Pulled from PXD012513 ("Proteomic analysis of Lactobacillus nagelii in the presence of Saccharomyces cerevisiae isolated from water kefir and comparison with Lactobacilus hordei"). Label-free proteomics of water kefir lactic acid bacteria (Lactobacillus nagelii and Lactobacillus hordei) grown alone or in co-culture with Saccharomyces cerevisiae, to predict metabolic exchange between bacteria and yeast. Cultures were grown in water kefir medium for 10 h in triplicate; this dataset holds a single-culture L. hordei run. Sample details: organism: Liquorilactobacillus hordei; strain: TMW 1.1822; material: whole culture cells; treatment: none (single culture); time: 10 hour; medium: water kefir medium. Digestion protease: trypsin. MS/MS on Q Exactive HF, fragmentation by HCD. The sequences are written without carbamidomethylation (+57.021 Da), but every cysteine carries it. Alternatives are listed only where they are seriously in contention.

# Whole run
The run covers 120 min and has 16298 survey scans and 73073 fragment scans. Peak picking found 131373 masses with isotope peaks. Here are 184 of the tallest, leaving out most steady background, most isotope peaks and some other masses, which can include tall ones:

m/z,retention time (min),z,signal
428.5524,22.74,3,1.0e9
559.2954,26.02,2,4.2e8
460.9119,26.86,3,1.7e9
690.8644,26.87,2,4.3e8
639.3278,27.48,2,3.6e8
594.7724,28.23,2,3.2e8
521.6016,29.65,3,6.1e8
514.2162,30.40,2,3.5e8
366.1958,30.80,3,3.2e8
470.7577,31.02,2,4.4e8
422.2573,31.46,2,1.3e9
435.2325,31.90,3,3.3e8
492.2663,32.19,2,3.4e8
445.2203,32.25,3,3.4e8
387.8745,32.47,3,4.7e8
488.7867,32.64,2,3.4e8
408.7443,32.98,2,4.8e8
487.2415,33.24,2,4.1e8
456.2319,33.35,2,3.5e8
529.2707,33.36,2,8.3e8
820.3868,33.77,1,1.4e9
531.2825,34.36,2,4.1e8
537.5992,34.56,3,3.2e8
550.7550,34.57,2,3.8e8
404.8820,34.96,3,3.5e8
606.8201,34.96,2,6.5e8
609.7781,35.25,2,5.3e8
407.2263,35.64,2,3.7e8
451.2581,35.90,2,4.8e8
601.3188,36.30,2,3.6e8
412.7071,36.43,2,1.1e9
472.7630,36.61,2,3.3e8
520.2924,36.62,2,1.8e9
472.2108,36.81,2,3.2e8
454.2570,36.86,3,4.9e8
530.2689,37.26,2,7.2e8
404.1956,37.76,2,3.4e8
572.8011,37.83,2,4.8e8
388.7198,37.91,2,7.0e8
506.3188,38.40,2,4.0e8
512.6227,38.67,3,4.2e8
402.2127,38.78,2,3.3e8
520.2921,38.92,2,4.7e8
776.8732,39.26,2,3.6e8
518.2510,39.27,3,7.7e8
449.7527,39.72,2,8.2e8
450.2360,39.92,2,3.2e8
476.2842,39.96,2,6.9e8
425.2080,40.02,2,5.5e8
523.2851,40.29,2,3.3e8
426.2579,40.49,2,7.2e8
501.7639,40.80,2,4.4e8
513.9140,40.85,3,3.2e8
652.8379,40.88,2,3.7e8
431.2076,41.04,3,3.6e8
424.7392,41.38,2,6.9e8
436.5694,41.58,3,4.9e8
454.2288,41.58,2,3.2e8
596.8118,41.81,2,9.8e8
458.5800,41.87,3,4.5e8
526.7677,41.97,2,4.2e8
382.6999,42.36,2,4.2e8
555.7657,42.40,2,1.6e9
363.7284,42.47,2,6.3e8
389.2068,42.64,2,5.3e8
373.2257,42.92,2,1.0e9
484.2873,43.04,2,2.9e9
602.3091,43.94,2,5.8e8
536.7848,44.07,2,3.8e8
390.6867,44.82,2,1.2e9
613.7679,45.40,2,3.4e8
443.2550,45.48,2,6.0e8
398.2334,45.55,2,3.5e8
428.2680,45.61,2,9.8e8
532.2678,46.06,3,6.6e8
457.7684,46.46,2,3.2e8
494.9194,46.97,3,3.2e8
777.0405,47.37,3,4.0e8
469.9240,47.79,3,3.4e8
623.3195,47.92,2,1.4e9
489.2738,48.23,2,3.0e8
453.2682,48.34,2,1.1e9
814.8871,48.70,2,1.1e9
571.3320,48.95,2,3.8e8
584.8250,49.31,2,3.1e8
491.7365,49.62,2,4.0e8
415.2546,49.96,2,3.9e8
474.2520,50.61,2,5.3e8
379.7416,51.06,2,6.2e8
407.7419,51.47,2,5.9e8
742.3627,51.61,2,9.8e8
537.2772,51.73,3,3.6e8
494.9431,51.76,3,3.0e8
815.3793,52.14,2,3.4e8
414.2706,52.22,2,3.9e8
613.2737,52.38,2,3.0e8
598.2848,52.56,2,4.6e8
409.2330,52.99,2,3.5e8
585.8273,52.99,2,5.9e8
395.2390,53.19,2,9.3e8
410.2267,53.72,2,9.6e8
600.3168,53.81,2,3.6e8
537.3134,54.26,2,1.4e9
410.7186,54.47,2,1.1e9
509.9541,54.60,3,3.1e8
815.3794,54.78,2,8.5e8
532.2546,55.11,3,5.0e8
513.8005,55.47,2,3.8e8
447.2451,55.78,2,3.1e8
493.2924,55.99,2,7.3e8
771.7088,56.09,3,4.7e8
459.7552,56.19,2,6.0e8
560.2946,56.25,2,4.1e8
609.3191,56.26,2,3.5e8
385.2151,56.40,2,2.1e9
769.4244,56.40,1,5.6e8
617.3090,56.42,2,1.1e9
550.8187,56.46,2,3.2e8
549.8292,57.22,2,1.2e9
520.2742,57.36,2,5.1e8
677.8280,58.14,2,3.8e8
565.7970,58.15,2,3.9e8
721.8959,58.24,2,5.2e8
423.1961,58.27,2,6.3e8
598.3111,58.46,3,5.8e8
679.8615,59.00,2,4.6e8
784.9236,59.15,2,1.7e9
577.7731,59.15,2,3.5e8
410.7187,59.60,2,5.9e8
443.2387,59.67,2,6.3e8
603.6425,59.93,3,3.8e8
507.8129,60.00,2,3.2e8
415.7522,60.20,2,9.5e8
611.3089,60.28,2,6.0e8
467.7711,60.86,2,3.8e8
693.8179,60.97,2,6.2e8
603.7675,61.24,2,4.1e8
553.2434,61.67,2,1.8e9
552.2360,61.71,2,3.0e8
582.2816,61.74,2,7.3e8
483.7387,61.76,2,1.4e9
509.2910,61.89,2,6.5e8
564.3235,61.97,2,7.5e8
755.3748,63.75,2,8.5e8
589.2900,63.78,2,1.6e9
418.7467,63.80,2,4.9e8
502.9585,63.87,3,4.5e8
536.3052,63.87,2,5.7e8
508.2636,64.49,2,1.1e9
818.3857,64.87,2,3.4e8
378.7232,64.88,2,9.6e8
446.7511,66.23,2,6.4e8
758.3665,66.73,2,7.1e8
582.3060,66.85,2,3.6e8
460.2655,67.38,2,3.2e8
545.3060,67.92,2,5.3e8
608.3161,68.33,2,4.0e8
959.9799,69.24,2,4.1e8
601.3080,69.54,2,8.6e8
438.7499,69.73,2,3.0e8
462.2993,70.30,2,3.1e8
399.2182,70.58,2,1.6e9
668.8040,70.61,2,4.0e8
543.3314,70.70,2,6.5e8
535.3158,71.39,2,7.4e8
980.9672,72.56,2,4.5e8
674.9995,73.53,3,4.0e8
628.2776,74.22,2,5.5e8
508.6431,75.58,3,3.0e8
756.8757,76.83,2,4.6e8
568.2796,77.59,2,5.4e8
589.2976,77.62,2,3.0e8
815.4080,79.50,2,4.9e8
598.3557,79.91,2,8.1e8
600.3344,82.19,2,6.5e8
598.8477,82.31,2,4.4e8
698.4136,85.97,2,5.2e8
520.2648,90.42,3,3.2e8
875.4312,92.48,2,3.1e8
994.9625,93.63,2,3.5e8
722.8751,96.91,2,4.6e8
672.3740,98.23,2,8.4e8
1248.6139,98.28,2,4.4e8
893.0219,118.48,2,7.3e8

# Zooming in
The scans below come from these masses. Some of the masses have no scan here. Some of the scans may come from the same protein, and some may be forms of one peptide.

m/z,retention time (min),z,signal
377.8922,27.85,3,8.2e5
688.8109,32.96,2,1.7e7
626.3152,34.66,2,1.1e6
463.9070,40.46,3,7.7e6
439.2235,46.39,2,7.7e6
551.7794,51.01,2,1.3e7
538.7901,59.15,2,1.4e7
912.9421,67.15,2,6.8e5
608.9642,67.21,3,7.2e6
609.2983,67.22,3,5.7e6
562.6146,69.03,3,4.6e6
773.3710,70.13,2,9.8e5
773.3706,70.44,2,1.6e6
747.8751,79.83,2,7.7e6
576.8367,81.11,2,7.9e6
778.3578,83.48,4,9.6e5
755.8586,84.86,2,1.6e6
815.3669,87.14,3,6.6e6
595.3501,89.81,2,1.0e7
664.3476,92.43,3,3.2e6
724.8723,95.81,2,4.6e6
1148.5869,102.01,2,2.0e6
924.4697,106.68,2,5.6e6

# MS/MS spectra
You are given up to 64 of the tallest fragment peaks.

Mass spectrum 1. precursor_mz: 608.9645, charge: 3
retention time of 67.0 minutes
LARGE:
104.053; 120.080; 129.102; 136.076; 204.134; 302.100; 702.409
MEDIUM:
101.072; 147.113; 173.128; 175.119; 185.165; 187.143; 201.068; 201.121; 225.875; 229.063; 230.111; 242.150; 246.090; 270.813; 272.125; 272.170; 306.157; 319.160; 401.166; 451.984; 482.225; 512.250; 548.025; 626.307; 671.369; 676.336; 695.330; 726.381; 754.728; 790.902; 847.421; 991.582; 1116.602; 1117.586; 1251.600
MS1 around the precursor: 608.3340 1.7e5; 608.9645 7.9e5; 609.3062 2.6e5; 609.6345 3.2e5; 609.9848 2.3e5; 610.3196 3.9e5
Leading candidate: MNQTVLDKAENVYDGK
Match probability: 99%
Source protein: dextransucrase (BSQ49_11535, A0A3S6QRM1, Liquorilactobacillus hordei)
Identified fragments:
mz,ion
136.076,Imm-Y
129.102,y1-H2O
204.134,y2
104.053,Imm-M
319.160,y3
695.330,y6
246.090,b2
847.421,y15++
482.225,y4
1251.600,y11
229.063,b2-NH3
726.381,y13++
626.307,y11++
147.113,y1
512.250,y9++
101.072,Imm-Q

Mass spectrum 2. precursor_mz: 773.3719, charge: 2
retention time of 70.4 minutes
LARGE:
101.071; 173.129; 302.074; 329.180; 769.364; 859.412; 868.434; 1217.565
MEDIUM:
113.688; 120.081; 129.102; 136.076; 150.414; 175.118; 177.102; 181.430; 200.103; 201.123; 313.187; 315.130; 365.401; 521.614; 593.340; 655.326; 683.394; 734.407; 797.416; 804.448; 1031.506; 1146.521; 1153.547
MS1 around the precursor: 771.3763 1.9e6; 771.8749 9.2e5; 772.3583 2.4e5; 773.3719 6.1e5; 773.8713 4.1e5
Leading candidate: SIQADYVNYM(+15.99)IGR
Match probability: 99%
Source protein: dextransucrase (BSQ49_11535, A0A3S6QRM1, Liquorilactobacillus hordei)
Identified fragments:
mz,ion
173.129,a2
769.364,y6
101.071,Imm-Q
329.180,b3
1217.565,y10
868.434,y7
201.123,b2
1146.521,y9
136.076,Imm-Y
313.187,int(IQA)
1031.506,y8
315.130,int(QAD)
175.118,y1
200.103,int(QA)
655.326,y5

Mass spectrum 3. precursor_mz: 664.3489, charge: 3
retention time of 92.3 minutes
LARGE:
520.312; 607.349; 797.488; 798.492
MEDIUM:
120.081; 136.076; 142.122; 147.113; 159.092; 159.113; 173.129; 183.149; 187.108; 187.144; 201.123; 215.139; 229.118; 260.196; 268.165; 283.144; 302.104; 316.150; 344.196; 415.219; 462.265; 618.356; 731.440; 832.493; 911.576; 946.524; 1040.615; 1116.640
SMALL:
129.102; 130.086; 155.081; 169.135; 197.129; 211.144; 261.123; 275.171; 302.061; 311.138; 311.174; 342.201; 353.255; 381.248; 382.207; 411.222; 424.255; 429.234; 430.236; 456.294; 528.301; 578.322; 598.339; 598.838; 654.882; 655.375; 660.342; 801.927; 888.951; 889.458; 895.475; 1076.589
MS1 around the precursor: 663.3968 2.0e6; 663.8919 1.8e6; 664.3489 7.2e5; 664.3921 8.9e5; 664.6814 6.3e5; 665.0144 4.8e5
Leading candidate: LTFYFDKNSGNAIPYIK
Match probability: 90%
Source protein: dextransucrase (BSQ49_11535, A0A3S6QRM1, Liquorilactobacillus hordei)
Identified fragments:
mz,ion
520.312,y4
120.081,Imm-F
136.076,Imm-Y
187.144,a2
215.139,b2
147.113,y1
260.196,y2
344.196,b3-H2O
889.458,y15++ M+1
129.102,y1-H2O
888.951,y15++
197.129,b2-H2O
130.086,y1-NH3

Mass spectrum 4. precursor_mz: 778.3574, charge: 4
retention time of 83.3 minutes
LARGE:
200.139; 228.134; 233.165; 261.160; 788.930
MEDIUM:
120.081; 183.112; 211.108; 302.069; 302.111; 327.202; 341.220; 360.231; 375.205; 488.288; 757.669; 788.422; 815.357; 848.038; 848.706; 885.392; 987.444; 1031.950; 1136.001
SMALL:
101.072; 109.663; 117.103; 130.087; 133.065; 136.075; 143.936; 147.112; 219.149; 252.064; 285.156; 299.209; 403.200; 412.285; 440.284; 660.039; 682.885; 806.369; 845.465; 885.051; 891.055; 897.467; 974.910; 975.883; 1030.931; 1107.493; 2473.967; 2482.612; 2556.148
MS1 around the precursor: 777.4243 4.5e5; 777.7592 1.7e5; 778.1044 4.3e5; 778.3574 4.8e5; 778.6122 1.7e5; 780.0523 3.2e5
Leading candidate: no peptide assigned

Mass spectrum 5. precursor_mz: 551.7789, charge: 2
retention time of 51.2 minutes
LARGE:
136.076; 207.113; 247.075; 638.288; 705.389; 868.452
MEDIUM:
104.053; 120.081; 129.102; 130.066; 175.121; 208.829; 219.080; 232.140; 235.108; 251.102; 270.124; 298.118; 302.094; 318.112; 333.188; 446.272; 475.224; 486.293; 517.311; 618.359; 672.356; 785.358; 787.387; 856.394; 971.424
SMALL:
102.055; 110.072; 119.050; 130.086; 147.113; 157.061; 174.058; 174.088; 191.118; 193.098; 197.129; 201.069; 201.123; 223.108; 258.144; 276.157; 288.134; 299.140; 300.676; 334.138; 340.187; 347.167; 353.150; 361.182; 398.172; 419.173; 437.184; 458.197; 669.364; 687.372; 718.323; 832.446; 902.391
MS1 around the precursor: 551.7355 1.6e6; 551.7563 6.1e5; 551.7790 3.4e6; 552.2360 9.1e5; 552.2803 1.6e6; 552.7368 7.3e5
Leading candidate: AYYSTAITGR
Match probability: 99%
Source protein: dextransucrase (BSQ49_11535, A0A3S6QRM1, Liquorilactobacillus hordei)
Identified fragments:
mz,ion
136.076,Imm-Y
207.113,a2
868.452,y8
705.389,y7
235.108,b2
618.359,y6
446.272,y4
232.140,y2
517.311,y5
251.102,int(YS)
175.121,y1
333.188,y3
300.676,y6-H2O++
223.108,int(YS-CO)
398.172,b3
687.372,y7-H2O
Probable co-eluting peptide: MDAFYQDGR (2+), giving b2 247.075, b3 318.112, y3 347.167, y4 475.224, y5 638.288, y6 785.358, y7 856.394, y8 971.424

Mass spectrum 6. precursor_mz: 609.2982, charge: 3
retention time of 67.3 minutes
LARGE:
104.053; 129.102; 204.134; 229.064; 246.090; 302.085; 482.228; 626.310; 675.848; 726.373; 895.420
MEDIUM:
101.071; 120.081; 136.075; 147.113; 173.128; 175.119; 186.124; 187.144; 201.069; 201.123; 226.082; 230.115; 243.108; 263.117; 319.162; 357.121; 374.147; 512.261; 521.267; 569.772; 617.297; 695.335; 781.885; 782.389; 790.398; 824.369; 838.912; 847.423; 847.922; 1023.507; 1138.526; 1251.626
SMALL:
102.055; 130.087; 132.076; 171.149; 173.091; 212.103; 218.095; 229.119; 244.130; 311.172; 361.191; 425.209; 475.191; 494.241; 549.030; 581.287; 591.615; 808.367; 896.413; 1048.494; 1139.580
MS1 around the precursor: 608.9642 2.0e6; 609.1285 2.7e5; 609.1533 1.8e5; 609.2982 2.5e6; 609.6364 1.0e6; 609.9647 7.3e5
Leading candidate: MNQTVLDKAENVYDGK via the M+1 peak
Match probability: 99%
Source protein: dextransucrase (BSQ49_11535, A0A3S6QRM1, Liquorilactobacillus hordei)
Identified fragments:
mz,ion
204.134,y2
104.053,Imm-M
129.102,y1-H2O
246.090,b2
726.373,y13++
482.228,y4
675.848,y12++
895.420,y8
229.064,b2-NH3
626.310,y11++
319.162,y3
695.335,y6
847.922,y15++ M+1
101.071,Imm-Q
136.075,Imm-Y
147.113,y1
782.389,y14-NH3++ M+1
173.128,int(TV-CO)
374.147,b3
781.885,y14-NH3++
243.108,int(NQ)
201.123,int(TV)
824.369,y7
847.423,y15++
569.772,y10++
790.398,y14++
1138.526,y10
1251.626,y11
230.115,int(QT)
186.124,y2-H2O
512.261,y9++
838.912,y15-NH3++
357.121,b3-NH3
1023.507,y9
617.297,y11-H2O++
244.130,int(DK)
229.119,int(LD)
581.287,y5
475.191,b4
212.103,int(QT-H2O)
130.087,y1-NH3
102.055,Imm-E
218.095,a2

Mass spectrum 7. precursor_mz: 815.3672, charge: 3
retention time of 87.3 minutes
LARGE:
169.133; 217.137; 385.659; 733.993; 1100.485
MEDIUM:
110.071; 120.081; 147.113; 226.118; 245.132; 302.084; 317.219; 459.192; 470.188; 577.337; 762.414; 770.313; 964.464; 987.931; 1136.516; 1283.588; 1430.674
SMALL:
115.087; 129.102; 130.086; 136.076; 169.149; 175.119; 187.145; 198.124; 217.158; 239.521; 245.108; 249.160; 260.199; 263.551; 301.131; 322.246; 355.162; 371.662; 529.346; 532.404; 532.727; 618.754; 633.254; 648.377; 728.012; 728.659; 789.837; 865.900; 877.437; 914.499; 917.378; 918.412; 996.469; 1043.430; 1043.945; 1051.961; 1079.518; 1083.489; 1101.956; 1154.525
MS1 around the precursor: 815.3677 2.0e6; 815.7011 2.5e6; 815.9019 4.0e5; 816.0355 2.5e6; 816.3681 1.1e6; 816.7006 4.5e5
Leading candidate: LMPQEDYHFFGDSDNAPYGIK
Match probability: 99%
Source protein: Glutamate racemase (murI, A0A3S6QNF3, Liquorilactobacillus hordei)
Identified fragments:
mz,ion
217.137,a2
1100.485,y19++
733.993,y19+++
1136.516,y11
577.337,y5
1283.588,y12
226.118,int(PQ)
245.132,b2
470.188,int(PQED)
770.313,int(PQEDYH)
120.081,Imm-F
964.464,y9
147.113,y1
987.931,y17++
762.414,y7
1430.674,y13
317.219,y3
110.071,Imm-H
355.162,int(PQE)
633.254,int(PQEDY)
865.900,y15++
1051.961,y18++
136.076,Imm-Y
198.124,int(PQ-CO)
877.437,y8
648.377,y6
1043.430,y18-NH3++
260.199,y2
301.131,int(YH)
130.086,y1-NH3
129.102,y1-H2O
1079.518,y10

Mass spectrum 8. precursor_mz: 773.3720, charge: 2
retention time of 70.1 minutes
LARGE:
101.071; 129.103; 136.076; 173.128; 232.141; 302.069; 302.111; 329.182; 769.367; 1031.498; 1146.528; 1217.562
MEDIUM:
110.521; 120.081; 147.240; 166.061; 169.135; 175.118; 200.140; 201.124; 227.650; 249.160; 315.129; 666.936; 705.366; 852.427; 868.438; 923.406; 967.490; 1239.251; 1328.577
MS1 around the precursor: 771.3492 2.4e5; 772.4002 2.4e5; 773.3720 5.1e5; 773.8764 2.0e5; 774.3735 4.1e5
The same precursor as scan 2 and at about the same time. Shared peaks include that scan's b2, b3, y1, y6, y7, y8, y9 and y10.
Leading candidate: SIQADYVNYM(+15.99)IGR
Match probability: 99%
Source protein: dextransucrase (BSQ49_11535, A0A3S6QRM1, Liquorilactobacillus hordei)
Identified fragments:
mz,ion
173.128,a2
136.076,Imm-Y
1217.562,y10
769.367,y6
1031.498,y8
101.071,Imm-Q
329.182,b3
232.141,y2
1146.528,y9
201.124,b2
868.438,y7
705.366,y6-CH4SO
315.129,int(QAD)
175.118,y1
1328.577,y11-NH3

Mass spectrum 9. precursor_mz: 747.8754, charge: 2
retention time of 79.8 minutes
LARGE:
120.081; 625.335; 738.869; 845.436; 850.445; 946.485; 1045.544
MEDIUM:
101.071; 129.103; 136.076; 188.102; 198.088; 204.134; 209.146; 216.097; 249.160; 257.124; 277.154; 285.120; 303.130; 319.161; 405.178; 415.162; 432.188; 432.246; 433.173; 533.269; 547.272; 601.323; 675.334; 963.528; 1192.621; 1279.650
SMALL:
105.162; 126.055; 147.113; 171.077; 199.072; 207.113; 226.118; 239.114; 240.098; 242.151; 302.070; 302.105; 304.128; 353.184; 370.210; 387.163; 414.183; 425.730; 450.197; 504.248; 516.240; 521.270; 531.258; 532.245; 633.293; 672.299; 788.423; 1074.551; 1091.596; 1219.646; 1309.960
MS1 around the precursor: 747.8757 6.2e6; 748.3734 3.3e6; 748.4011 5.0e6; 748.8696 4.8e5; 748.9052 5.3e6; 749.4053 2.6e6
Leading candidate: QSSFVTGLQDIDGK
Match probability: 99%
Source protein: dextransucrase (BSQ49_11535, A0A3S6QRM1, Liquorilactobacillus hordei)
Identified fragments:
mz,ion
946.485,y9
845.436,y8
120.081,Imm-F
738.869,prec-H2O++
1045.544,y10
433.173,b4-NH3
204.134,y2
216.097,b2
319.161,y3
101.071,a1
547.272,y5
675.334,y6
1279.650,y12
129.103,y1-H2O
198.088,b2-H2O
432.188,b4-H2O
303.130,b3
1192.621,y11
285.120,b3-H2O
432.246,y4
188.102,a2
532.245,b5-NH3
531.258,b5-H2O
199.072,b2-NH3
147.113,y1
633.293,b6-NH3
788.423,y7
242.151,int(LQ)
450.197,b4
Probable co-eluting peptide: YIQQLPQPFYAK (2+), giving b2 277.154, b4 533.269, y5 625.335, y7 850.445, y8 963.528, y9 1091.596, y10 1219.646

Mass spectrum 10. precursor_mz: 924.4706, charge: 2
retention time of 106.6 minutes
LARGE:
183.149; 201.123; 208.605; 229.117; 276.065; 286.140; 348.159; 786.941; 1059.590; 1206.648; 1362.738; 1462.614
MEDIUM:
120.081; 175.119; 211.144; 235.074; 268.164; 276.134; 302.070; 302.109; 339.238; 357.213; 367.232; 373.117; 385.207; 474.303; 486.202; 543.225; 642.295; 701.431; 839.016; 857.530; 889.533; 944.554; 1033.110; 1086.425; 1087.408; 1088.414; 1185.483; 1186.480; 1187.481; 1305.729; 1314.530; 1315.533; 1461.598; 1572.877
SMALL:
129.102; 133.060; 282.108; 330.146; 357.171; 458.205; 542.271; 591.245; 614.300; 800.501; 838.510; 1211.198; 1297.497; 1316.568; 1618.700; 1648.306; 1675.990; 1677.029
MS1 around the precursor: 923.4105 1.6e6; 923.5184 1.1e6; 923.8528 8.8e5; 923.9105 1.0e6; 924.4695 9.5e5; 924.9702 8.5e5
Leading candidate: DCPIGVFDSGVGGISVLR
Match probability: 99%
Source protein: Glutamate racemase (murI, A0A3S6QNF3, Liquorilactobacillus hordei)
Identified fragments:
mz,ion
1206.648,y12
1362.738,y14
276.065,b2
786.941,y16++
1059.590,y11
944.554,y10
701.431,y7
120.081,Imm-F
642.295,b6
367.232,int(PIGV)
357.213,int(GISV)
543.225,b5
373.117,b3
474.303,y4
268.164,int(PIG)
1572.877,y16
486.202,b4
175.119,y1
1305.729,y13
458.205,a4
614.300,a6
800.501,y8

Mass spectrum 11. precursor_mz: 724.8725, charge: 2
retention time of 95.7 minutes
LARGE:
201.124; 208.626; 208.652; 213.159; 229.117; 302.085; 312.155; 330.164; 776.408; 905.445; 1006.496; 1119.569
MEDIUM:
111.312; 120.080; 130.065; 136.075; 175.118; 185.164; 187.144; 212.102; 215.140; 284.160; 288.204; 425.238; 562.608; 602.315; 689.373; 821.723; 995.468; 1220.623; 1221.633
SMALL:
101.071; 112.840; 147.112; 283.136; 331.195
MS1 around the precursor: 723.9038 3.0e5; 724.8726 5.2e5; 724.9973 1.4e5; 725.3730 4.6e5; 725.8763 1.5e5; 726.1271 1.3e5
Leading candidate: DLTLTESTNWLR
Match probability: 99%
Source protein: dextransucrase (BSQ49_11535, A0A3S6QRM1, Liquorilactobacillus hordei)
Identified fragments:
mz,ion
1006.496,y8
312.155,b3-H2O
201.124,a2
229.117,b2
776.408,y6
905.445,y7
330.164,b3
1119.569,y9
187.144,int(LT-CO)
175.118,y1
215.140,int(LT)
1220.623,y10
425.238,b4-H2O
689.373,y5
288.204,y2

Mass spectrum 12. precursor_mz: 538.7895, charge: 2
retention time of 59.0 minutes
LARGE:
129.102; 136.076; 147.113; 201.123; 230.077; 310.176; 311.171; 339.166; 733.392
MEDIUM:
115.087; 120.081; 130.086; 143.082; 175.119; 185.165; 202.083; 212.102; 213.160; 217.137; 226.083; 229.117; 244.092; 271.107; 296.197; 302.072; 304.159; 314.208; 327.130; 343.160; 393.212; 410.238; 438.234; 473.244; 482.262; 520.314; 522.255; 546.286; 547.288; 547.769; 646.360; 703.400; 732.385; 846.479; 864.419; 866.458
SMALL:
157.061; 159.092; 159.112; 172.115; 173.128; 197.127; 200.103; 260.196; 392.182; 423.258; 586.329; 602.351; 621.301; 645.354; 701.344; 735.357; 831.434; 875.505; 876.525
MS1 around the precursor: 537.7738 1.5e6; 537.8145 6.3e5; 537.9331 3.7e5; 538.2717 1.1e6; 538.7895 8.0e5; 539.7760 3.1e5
Compared with scan 3, the neutral mass is about 914.46 Da lighter. The peaks in common include scan 3's y1, y2 and y4.
Leading candidate: NSGNAIPYIK
Match probability: 85%
Source protein: dextransucrase (BSQ49_11535, A0A3S6QRM1, Liquorilactobacillus hordei)
Identified fragments:
mz,ion
136.076,Imm-Y
147.113,y1
129.102,y1-H2O
202.083,b2
520.314,y4
130.086,y1-NH3
875.505,y8
260.196,y2
423.258,y3
Probable co-eluting peptide: NDLSVIEER (2+), giving y1 175.119, b2 230.077, y2 304.159, b3 343.160, y4 546.286, y5 645.354, y6 732.385

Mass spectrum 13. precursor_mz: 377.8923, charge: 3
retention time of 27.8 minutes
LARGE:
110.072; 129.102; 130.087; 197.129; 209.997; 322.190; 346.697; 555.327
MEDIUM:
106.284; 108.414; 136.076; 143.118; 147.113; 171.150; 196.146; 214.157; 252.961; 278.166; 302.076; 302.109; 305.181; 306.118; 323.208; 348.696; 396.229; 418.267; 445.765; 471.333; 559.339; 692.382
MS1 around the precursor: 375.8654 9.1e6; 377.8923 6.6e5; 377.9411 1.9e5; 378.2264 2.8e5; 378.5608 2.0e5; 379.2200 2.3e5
Leading candidate: QLVVHHISAK
Match probability: 99%
Source protein: dextransucrase (BSQ49_11535, A0A3S6QRM1, Liquorilactobacillus hordei)
Identified fragments:
mz,ion
110.072,Imm-H
346.697,y6++
129.102,y1-H2O
130.087,y1-NH3
555.327,y5
278.166,y5++
147.113,y1
305.181,y3
396.229,y7++
692.382,y6
418.267,y4
445.765,y8++
323.208,b3-H2O
559.339,b5-H2O
214.157,a2
348.696,b6-H2O++

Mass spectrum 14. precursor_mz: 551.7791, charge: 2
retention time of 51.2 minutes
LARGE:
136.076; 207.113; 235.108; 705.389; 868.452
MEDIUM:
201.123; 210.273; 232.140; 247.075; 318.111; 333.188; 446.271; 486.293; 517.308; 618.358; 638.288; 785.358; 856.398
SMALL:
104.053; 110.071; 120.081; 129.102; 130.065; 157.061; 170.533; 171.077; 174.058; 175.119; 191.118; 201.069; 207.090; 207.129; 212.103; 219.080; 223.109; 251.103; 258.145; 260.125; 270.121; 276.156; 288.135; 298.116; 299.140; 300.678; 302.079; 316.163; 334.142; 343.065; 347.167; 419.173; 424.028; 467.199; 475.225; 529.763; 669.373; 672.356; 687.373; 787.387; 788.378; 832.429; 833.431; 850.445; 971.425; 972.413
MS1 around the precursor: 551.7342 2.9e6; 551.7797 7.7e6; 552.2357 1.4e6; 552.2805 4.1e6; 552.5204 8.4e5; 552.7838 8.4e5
Same precursor as scan 5 and at about the same time. The peaks in common include that scan's y1, y2, y3, y4, y5, y6, y7 and y8.
Leading candidate: AYYSTAITGR
Match probability: 99%
Source protein: dextransucrase (BSQ49_11535, A0A3S6QRM1, Liquorilactobacillus hordei)
Identified fragments:
mz,ion
136.076,Imm-Y
207.113,a2
868.452,y8
705.389,y7
235.108,b2
517.308,y5
618.358,y6
446.271,y4
232.140,y2
333.188,y3
175.119,y1
223.109,int(YS-CO)
251.103,int(YS)
850.445,y8-H2O
300.678,y6-H2O++
316.163,y3-NH3
687.373,y7-H2O
260.125,int(STA)
Probable co-eluting peptide: MDAFYQDGR (2+), giving b2 247.075, b3 318.111, y3 347.167, y4 475.225, y5 638.288, y6 785.358, y7 856.398, y8 971.425

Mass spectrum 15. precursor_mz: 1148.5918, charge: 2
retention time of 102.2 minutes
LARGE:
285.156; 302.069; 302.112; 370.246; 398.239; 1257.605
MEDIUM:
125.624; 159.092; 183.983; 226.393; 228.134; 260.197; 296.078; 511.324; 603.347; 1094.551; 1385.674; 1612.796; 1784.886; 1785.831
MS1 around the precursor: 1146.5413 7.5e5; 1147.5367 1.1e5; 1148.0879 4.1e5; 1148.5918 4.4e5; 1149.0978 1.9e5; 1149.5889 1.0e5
Leading candidate: GLNLIDGNLQYFDQTSGAQIK via the M+1 peak
Match probability: 80%
Competing matches: GLNLIDGN(+0.98)LQYFDQTSGAQIK - 10%
Either deamidation, or the instrument picked a heavier isotope.
Source protein: dextransucrase (BSQ49_11535, A0A3S6QRM1, Liquorilactobacillus hordei)
Identified fragments, taking the likeliest candidate:
mz,ion
398.239,b4
285.156,b3
1257.605,y11
370.246,y3-H2O
1385.674,y12
1612.796,y14
1094.551,y10
260.197,y2
603.347,y6
511.324,b5
228.134,int(LN)

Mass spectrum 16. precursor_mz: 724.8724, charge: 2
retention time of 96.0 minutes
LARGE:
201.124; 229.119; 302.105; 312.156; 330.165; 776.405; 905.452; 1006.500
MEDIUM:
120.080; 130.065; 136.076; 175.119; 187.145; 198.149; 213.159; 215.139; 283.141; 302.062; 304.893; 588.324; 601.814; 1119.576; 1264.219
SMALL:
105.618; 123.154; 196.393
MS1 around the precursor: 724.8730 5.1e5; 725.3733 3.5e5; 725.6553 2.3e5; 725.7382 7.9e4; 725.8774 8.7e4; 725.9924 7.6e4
The same precursor as scan 11 and at about the same time. The peaks in common include that scan's b2, b3, y1, y6, y7, y8 and y9.
Leading candidate: DLTLTESTNWLR
Match probability: 99%
Source protein: dextransucrase (BSQ49_11535, A0A3S6QRM1, Liquorilactobacillus hordei)
Identified fragments:
mz,ion
1006.500,y8
201.124,a2
312.156,b3-H2O
905.452,y7
330.165,b3
229.119,b2
776.405,y6
1119.576,y9
175.119,y1
187.145,int(LT-CO)
215.139,int(LT)
588.324,y4
601.814,y10-H2O++

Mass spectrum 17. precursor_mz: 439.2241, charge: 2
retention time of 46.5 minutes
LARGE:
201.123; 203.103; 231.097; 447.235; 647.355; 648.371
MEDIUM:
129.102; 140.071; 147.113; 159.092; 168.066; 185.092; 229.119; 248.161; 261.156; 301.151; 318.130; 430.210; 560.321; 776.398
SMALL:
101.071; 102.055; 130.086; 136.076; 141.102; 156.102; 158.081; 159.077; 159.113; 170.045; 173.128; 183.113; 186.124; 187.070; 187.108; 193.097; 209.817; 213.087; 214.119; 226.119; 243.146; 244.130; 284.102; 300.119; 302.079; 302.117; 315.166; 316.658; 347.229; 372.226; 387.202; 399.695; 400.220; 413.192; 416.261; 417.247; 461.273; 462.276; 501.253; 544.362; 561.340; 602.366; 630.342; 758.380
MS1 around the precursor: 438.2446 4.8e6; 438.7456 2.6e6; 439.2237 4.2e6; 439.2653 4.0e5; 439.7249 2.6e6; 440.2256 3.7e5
Leading candidate: TESIWNK
Match probability: 99%
Source protein: dextransucrase (BSQ49_11535, A0A3S6QRM1, Liquorilactobacillus hordei)
Identified fragments:
mz,ion
201.123,int(SI)
647.355,y5
203.103,a2
231.097,b2
447.235,y3
261.156,y2
129.102,y1-H2O
159.092,Imm-W
147.113,y1
430.210,y3-NH3
776.398,y6
318.130,b3
560.321,y4
300.119,b3-H2O
173.128,int(SI-CO)
183.113,int(SI-H2O)
130.086,y1-NH3
758.380,y6-H2O
387.202,int(SIW)
244.130,y2-NH3
102.055,Imm-E
213.087,b2-H2O
243.146,y2-H2O

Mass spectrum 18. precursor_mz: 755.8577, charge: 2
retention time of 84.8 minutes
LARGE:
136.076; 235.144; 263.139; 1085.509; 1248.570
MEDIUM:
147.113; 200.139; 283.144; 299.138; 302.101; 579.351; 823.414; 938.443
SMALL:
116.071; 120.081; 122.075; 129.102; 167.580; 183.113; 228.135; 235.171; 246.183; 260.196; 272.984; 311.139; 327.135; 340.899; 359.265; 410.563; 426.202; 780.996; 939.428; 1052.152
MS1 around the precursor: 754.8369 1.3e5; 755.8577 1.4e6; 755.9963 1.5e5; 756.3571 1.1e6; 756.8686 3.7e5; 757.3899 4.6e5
Leading candidate: VYYFDEDGYLVK
Match probability: 99%
Source protein: dextransucrase (BSQ49_11535, A0A3S6QRM1, Liquorilactobacillus hordei)
Identified fragments:
mz,ion
136.076,Imm-Y
235.144,a2
263.139,b2
1248.570,y10
1085.509,y9
938.443,y8
283.144,int(YF-CO)
579.351,y5
299.138,int(YY-CO)
823.414,y7
147.113,y1
426.202,b3
129.102,y1-H2O
120.081,Imm-F
359.265,y3
327.135,int(YY)
246.183,y2
311.139,int(YF)

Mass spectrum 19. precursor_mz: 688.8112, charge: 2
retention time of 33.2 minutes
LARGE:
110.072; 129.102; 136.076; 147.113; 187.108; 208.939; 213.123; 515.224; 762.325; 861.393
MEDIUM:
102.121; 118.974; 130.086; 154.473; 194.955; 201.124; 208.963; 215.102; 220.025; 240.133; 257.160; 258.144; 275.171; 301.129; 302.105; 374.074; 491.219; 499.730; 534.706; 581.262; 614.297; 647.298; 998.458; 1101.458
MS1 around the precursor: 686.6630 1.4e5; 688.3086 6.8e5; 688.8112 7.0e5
Leading candidate: DVYHVDENEQK via the M+1 peak
Match probability: 99%
Source protein: dextransucrase (BSQ49_11535, A0A3S6QRM1, Liquorilactobacillus hordei)
Identified fragments:
mz,ion
136.076,Imm-Y
861.393,y7
110.072,Imm-H
762.325,y6
515.224,b4
187.108,a2
129.102,y1-H2O
147.113,y1
499.730,y8++
301.129,int(YH)
215.102,b2
581.262,y9++
258.144,y2-NH3
275.171,y2
1101.458,b9
998.458,y8
614.297,b5
647.298,y5
257.160,y2-H2O
130.086,y1-NH3
491.219,y8-NH3++

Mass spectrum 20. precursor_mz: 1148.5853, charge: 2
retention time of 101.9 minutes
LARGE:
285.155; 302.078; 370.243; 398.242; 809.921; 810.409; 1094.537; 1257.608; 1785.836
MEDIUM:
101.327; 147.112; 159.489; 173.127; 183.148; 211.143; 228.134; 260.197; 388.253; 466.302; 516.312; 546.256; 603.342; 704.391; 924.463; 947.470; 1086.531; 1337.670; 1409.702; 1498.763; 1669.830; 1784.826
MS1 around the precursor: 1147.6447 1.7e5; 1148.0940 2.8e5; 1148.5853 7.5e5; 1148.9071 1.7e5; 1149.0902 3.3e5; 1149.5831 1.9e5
Leading candidate: GLNLIDGNLQYFDQTSGAQIK via the M+1 peak
Match probability: 98%
Source protein: dextransucrase (BSQ49_11535, A0A3S6QRM1, Liquorilactobacillus hordei)
Identified fragments:
mz,ion
285.155,b3
398.242,b4
370.243,y3-H2O
1094.537,y10
1257.608,y11
1785.836,y16 M+1
947.470,y9
1784.826,y16
1669.830,y15
603.342,y6
388.253,y3
228.134,int(LN)
1498.763,y13
260.197,y2
516.312,y5
704.391,y7
147.112,y1

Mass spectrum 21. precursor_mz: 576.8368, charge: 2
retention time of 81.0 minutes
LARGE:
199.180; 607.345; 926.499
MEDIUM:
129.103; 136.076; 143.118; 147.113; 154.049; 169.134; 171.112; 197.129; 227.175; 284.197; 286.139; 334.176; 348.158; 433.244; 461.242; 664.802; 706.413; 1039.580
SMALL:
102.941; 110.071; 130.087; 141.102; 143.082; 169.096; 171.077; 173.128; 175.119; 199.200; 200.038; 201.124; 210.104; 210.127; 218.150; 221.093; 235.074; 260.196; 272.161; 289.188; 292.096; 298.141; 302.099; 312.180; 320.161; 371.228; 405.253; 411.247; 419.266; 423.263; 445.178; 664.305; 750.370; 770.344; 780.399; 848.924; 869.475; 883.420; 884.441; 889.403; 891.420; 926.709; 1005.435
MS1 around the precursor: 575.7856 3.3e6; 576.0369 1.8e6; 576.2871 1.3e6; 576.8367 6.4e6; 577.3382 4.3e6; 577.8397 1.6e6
Leading candidate: ILGYVPSYIK
Match probability: 99%
Source protein: dextransucrase (BSQ49_11535, A0A3S6QRM1, Liquorilactobacillus hordei)
Identified fragments:
mz,ion
926.499,y8
199.180,a2
607.345,y5
227.175,b2
1039.580,y9
706.413,y6
136.076,Imm-Y
169.134,int(VP-CO)
284.197,b3
433.244,int(LGYV)
334.176,int(LGY)
129.103,y1-H2O
197.129,int(VP)
461.242,int(PSYI)
348.158,int(PSY)
147.113,y1
869.475,y7
320.161,int(GYV)
423.263,y3
260.196,y2
221.093,int(GY)
130.087,y1-NH3
Probable co-eluting peptide: IGDIPAEM(+15.99)IEDDVHR (3+), giving b2 171.112, y1 175.119, b3 286.139, y2 312.180, y3 411.247, y6 770.344, y7 883.420

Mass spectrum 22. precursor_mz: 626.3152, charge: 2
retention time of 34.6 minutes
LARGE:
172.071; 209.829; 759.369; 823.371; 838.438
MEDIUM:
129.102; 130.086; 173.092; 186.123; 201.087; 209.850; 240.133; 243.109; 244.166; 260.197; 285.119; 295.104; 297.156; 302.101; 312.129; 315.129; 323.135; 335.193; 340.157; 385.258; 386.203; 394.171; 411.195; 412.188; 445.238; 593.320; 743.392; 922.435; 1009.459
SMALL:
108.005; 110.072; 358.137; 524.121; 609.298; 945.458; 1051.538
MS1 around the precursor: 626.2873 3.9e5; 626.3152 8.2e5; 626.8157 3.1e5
Leading candidate: AENVYDGKDLK
Match probability: 60%
Source protein: dextransucrase (BSQ49_11535, A0A3S6QRM1, Liquorilactobacillus hordei), if the peptide is right
Identified fragments:
mz,ion
838.438,y7
315.129,b3
129.102,y1-H2O
260.197,y2
173.092,a2
201.087,b2
130.086,y1-NH3
1051.538,y9

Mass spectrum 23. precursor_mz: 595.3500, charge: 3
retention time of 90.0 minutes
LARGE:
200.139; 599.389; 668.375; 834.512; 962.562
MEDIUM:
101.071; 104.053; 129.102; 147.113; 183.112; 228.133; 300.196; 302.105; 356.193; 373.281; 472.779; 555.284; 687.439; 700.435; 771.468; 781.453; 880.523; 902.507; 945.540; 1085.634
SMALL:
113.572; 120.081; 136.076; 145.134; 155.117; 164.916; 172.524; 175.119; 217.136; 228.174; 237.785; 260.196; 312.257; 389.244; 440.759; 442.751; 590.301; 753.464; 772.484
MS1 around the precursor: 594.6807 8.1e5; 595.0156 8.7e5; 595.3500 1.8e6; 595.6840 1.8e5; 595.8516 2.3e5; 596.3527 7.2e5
Leading candidate: KPNSQILVMATPLTLR via the M+2 peak
Match probability: 99%
Source protein: Glutamate racemase (murI, A0A3S6QNF3, Liquorilactobacillus hordei)
Identified fragments:
mz,ion
599.389,y5
668.375,b6
771.468,y7
781.453,b7
880.523,b8
700.435,y6
101.071,Imm-Q
902.507,y8
555.284,b5
104.053,Imm-M
300.196,y5++
753.464,y7-H2O
175.119,y1
440.759,b8++
442.751,y8-H2O++
389.244,y3

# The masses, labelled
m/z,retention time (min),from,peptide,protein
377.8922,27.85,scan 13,QLVVHHISAK,dextransucrase (A0A3S6QRM1)
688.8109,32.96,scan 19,DVYHVDENEQK via the M+1 peak,dextransucrase (A0A3S6QRM1)
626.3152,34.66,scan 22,AENVYDGKDLK (uncertain),"dextransucrase (A0A3S6QRM1), if the peptide is right"
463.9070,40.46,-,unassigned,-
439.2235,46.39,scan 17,TESIWNK,dextransucrase (A0A3S6QRM1)
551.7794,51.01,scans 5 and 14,AYYSTAITGR,dextransucrase (A0A3S6QRM1)
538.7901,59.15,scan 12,NSGNAIPYIK,dextransucrase (A0A3S6QRM1)
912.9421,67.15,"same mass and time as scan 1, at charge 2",MNQTVLDKAENVYDGK,dextransucrase (A0A3S6QRM1)
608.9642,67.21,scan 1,MNQTVLDKAENVYDGK,dextransucrase (A0A3S6QRM1)
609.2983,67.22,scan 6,MNQTVLDKAENVYDGK via the M+1 peak,dextransucrase (A0A3S6QRM1)
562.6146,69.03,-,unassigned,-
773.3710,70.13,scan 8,SIQADYVNYM(+15.99)IGR,dextransucrase (A0A3S6QRM1)
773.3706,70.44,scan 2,SIQADYVNYM(+15.99)IGR,dextransucrase (A0A3S6QRM1)
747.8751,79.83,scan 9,QSSFVTGLQDIDGK,dextransucrase (A0A3S6QRM1)
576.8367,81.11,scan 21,ILGYVPSYIK,dextransucrase (A0A3S6QRM1)
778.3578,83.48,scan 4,unassigned,-
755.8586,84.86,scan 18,VYYFDEDGYLVK,dextransucrase (A0A3S6QRM1)
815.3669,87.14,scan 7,LMPQEDYHFFGDSDNAPYGIK,murI
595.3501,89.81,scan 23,KPNSQILVMATPLTLR via the M+2 peak,murI
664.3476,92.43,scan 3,LTFYFDKNSGNAIPYIK,dextransucrase (A0A3S6QRM1)
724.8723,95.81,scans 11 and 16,DLTLTESTNWLR,dextransucrase (A0A3S6QRM1)
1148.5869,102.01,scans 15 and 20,GLNLIDGNLQYFDQTSGAQIK via the M+1 peak,dextransucrase (A0A3S6QRM1)
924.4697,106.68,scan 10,DCPIGVFDSGVGGISVLR,murI

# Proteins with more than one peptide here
- Scans 1, 2, 3, 5, 6, 8, 9, 11, 12, 13, 14, 15, 16, 17, 18, 19, 20 and 21: 13 peptides of dextransucrase (BSQ49_11535, A0A3S6QRM1, Liquorilactobacillus hordei). These scans cover residues 1-16, 65-85, 94-110, 144-169, 179-188, 191-200, 269-281, 313-324, 333-339, 374-383 and 456-466 of its 1058 residues. Scan 22 may belong here too.
- Scans 7, 10 and 23: 3 peptides of Glutamate racemase (murI, A0A3S6QNF3, Liquorilactobacillus hordei). These scans cover residues 7-24, 29-49 and 111-126 of its 258 residues.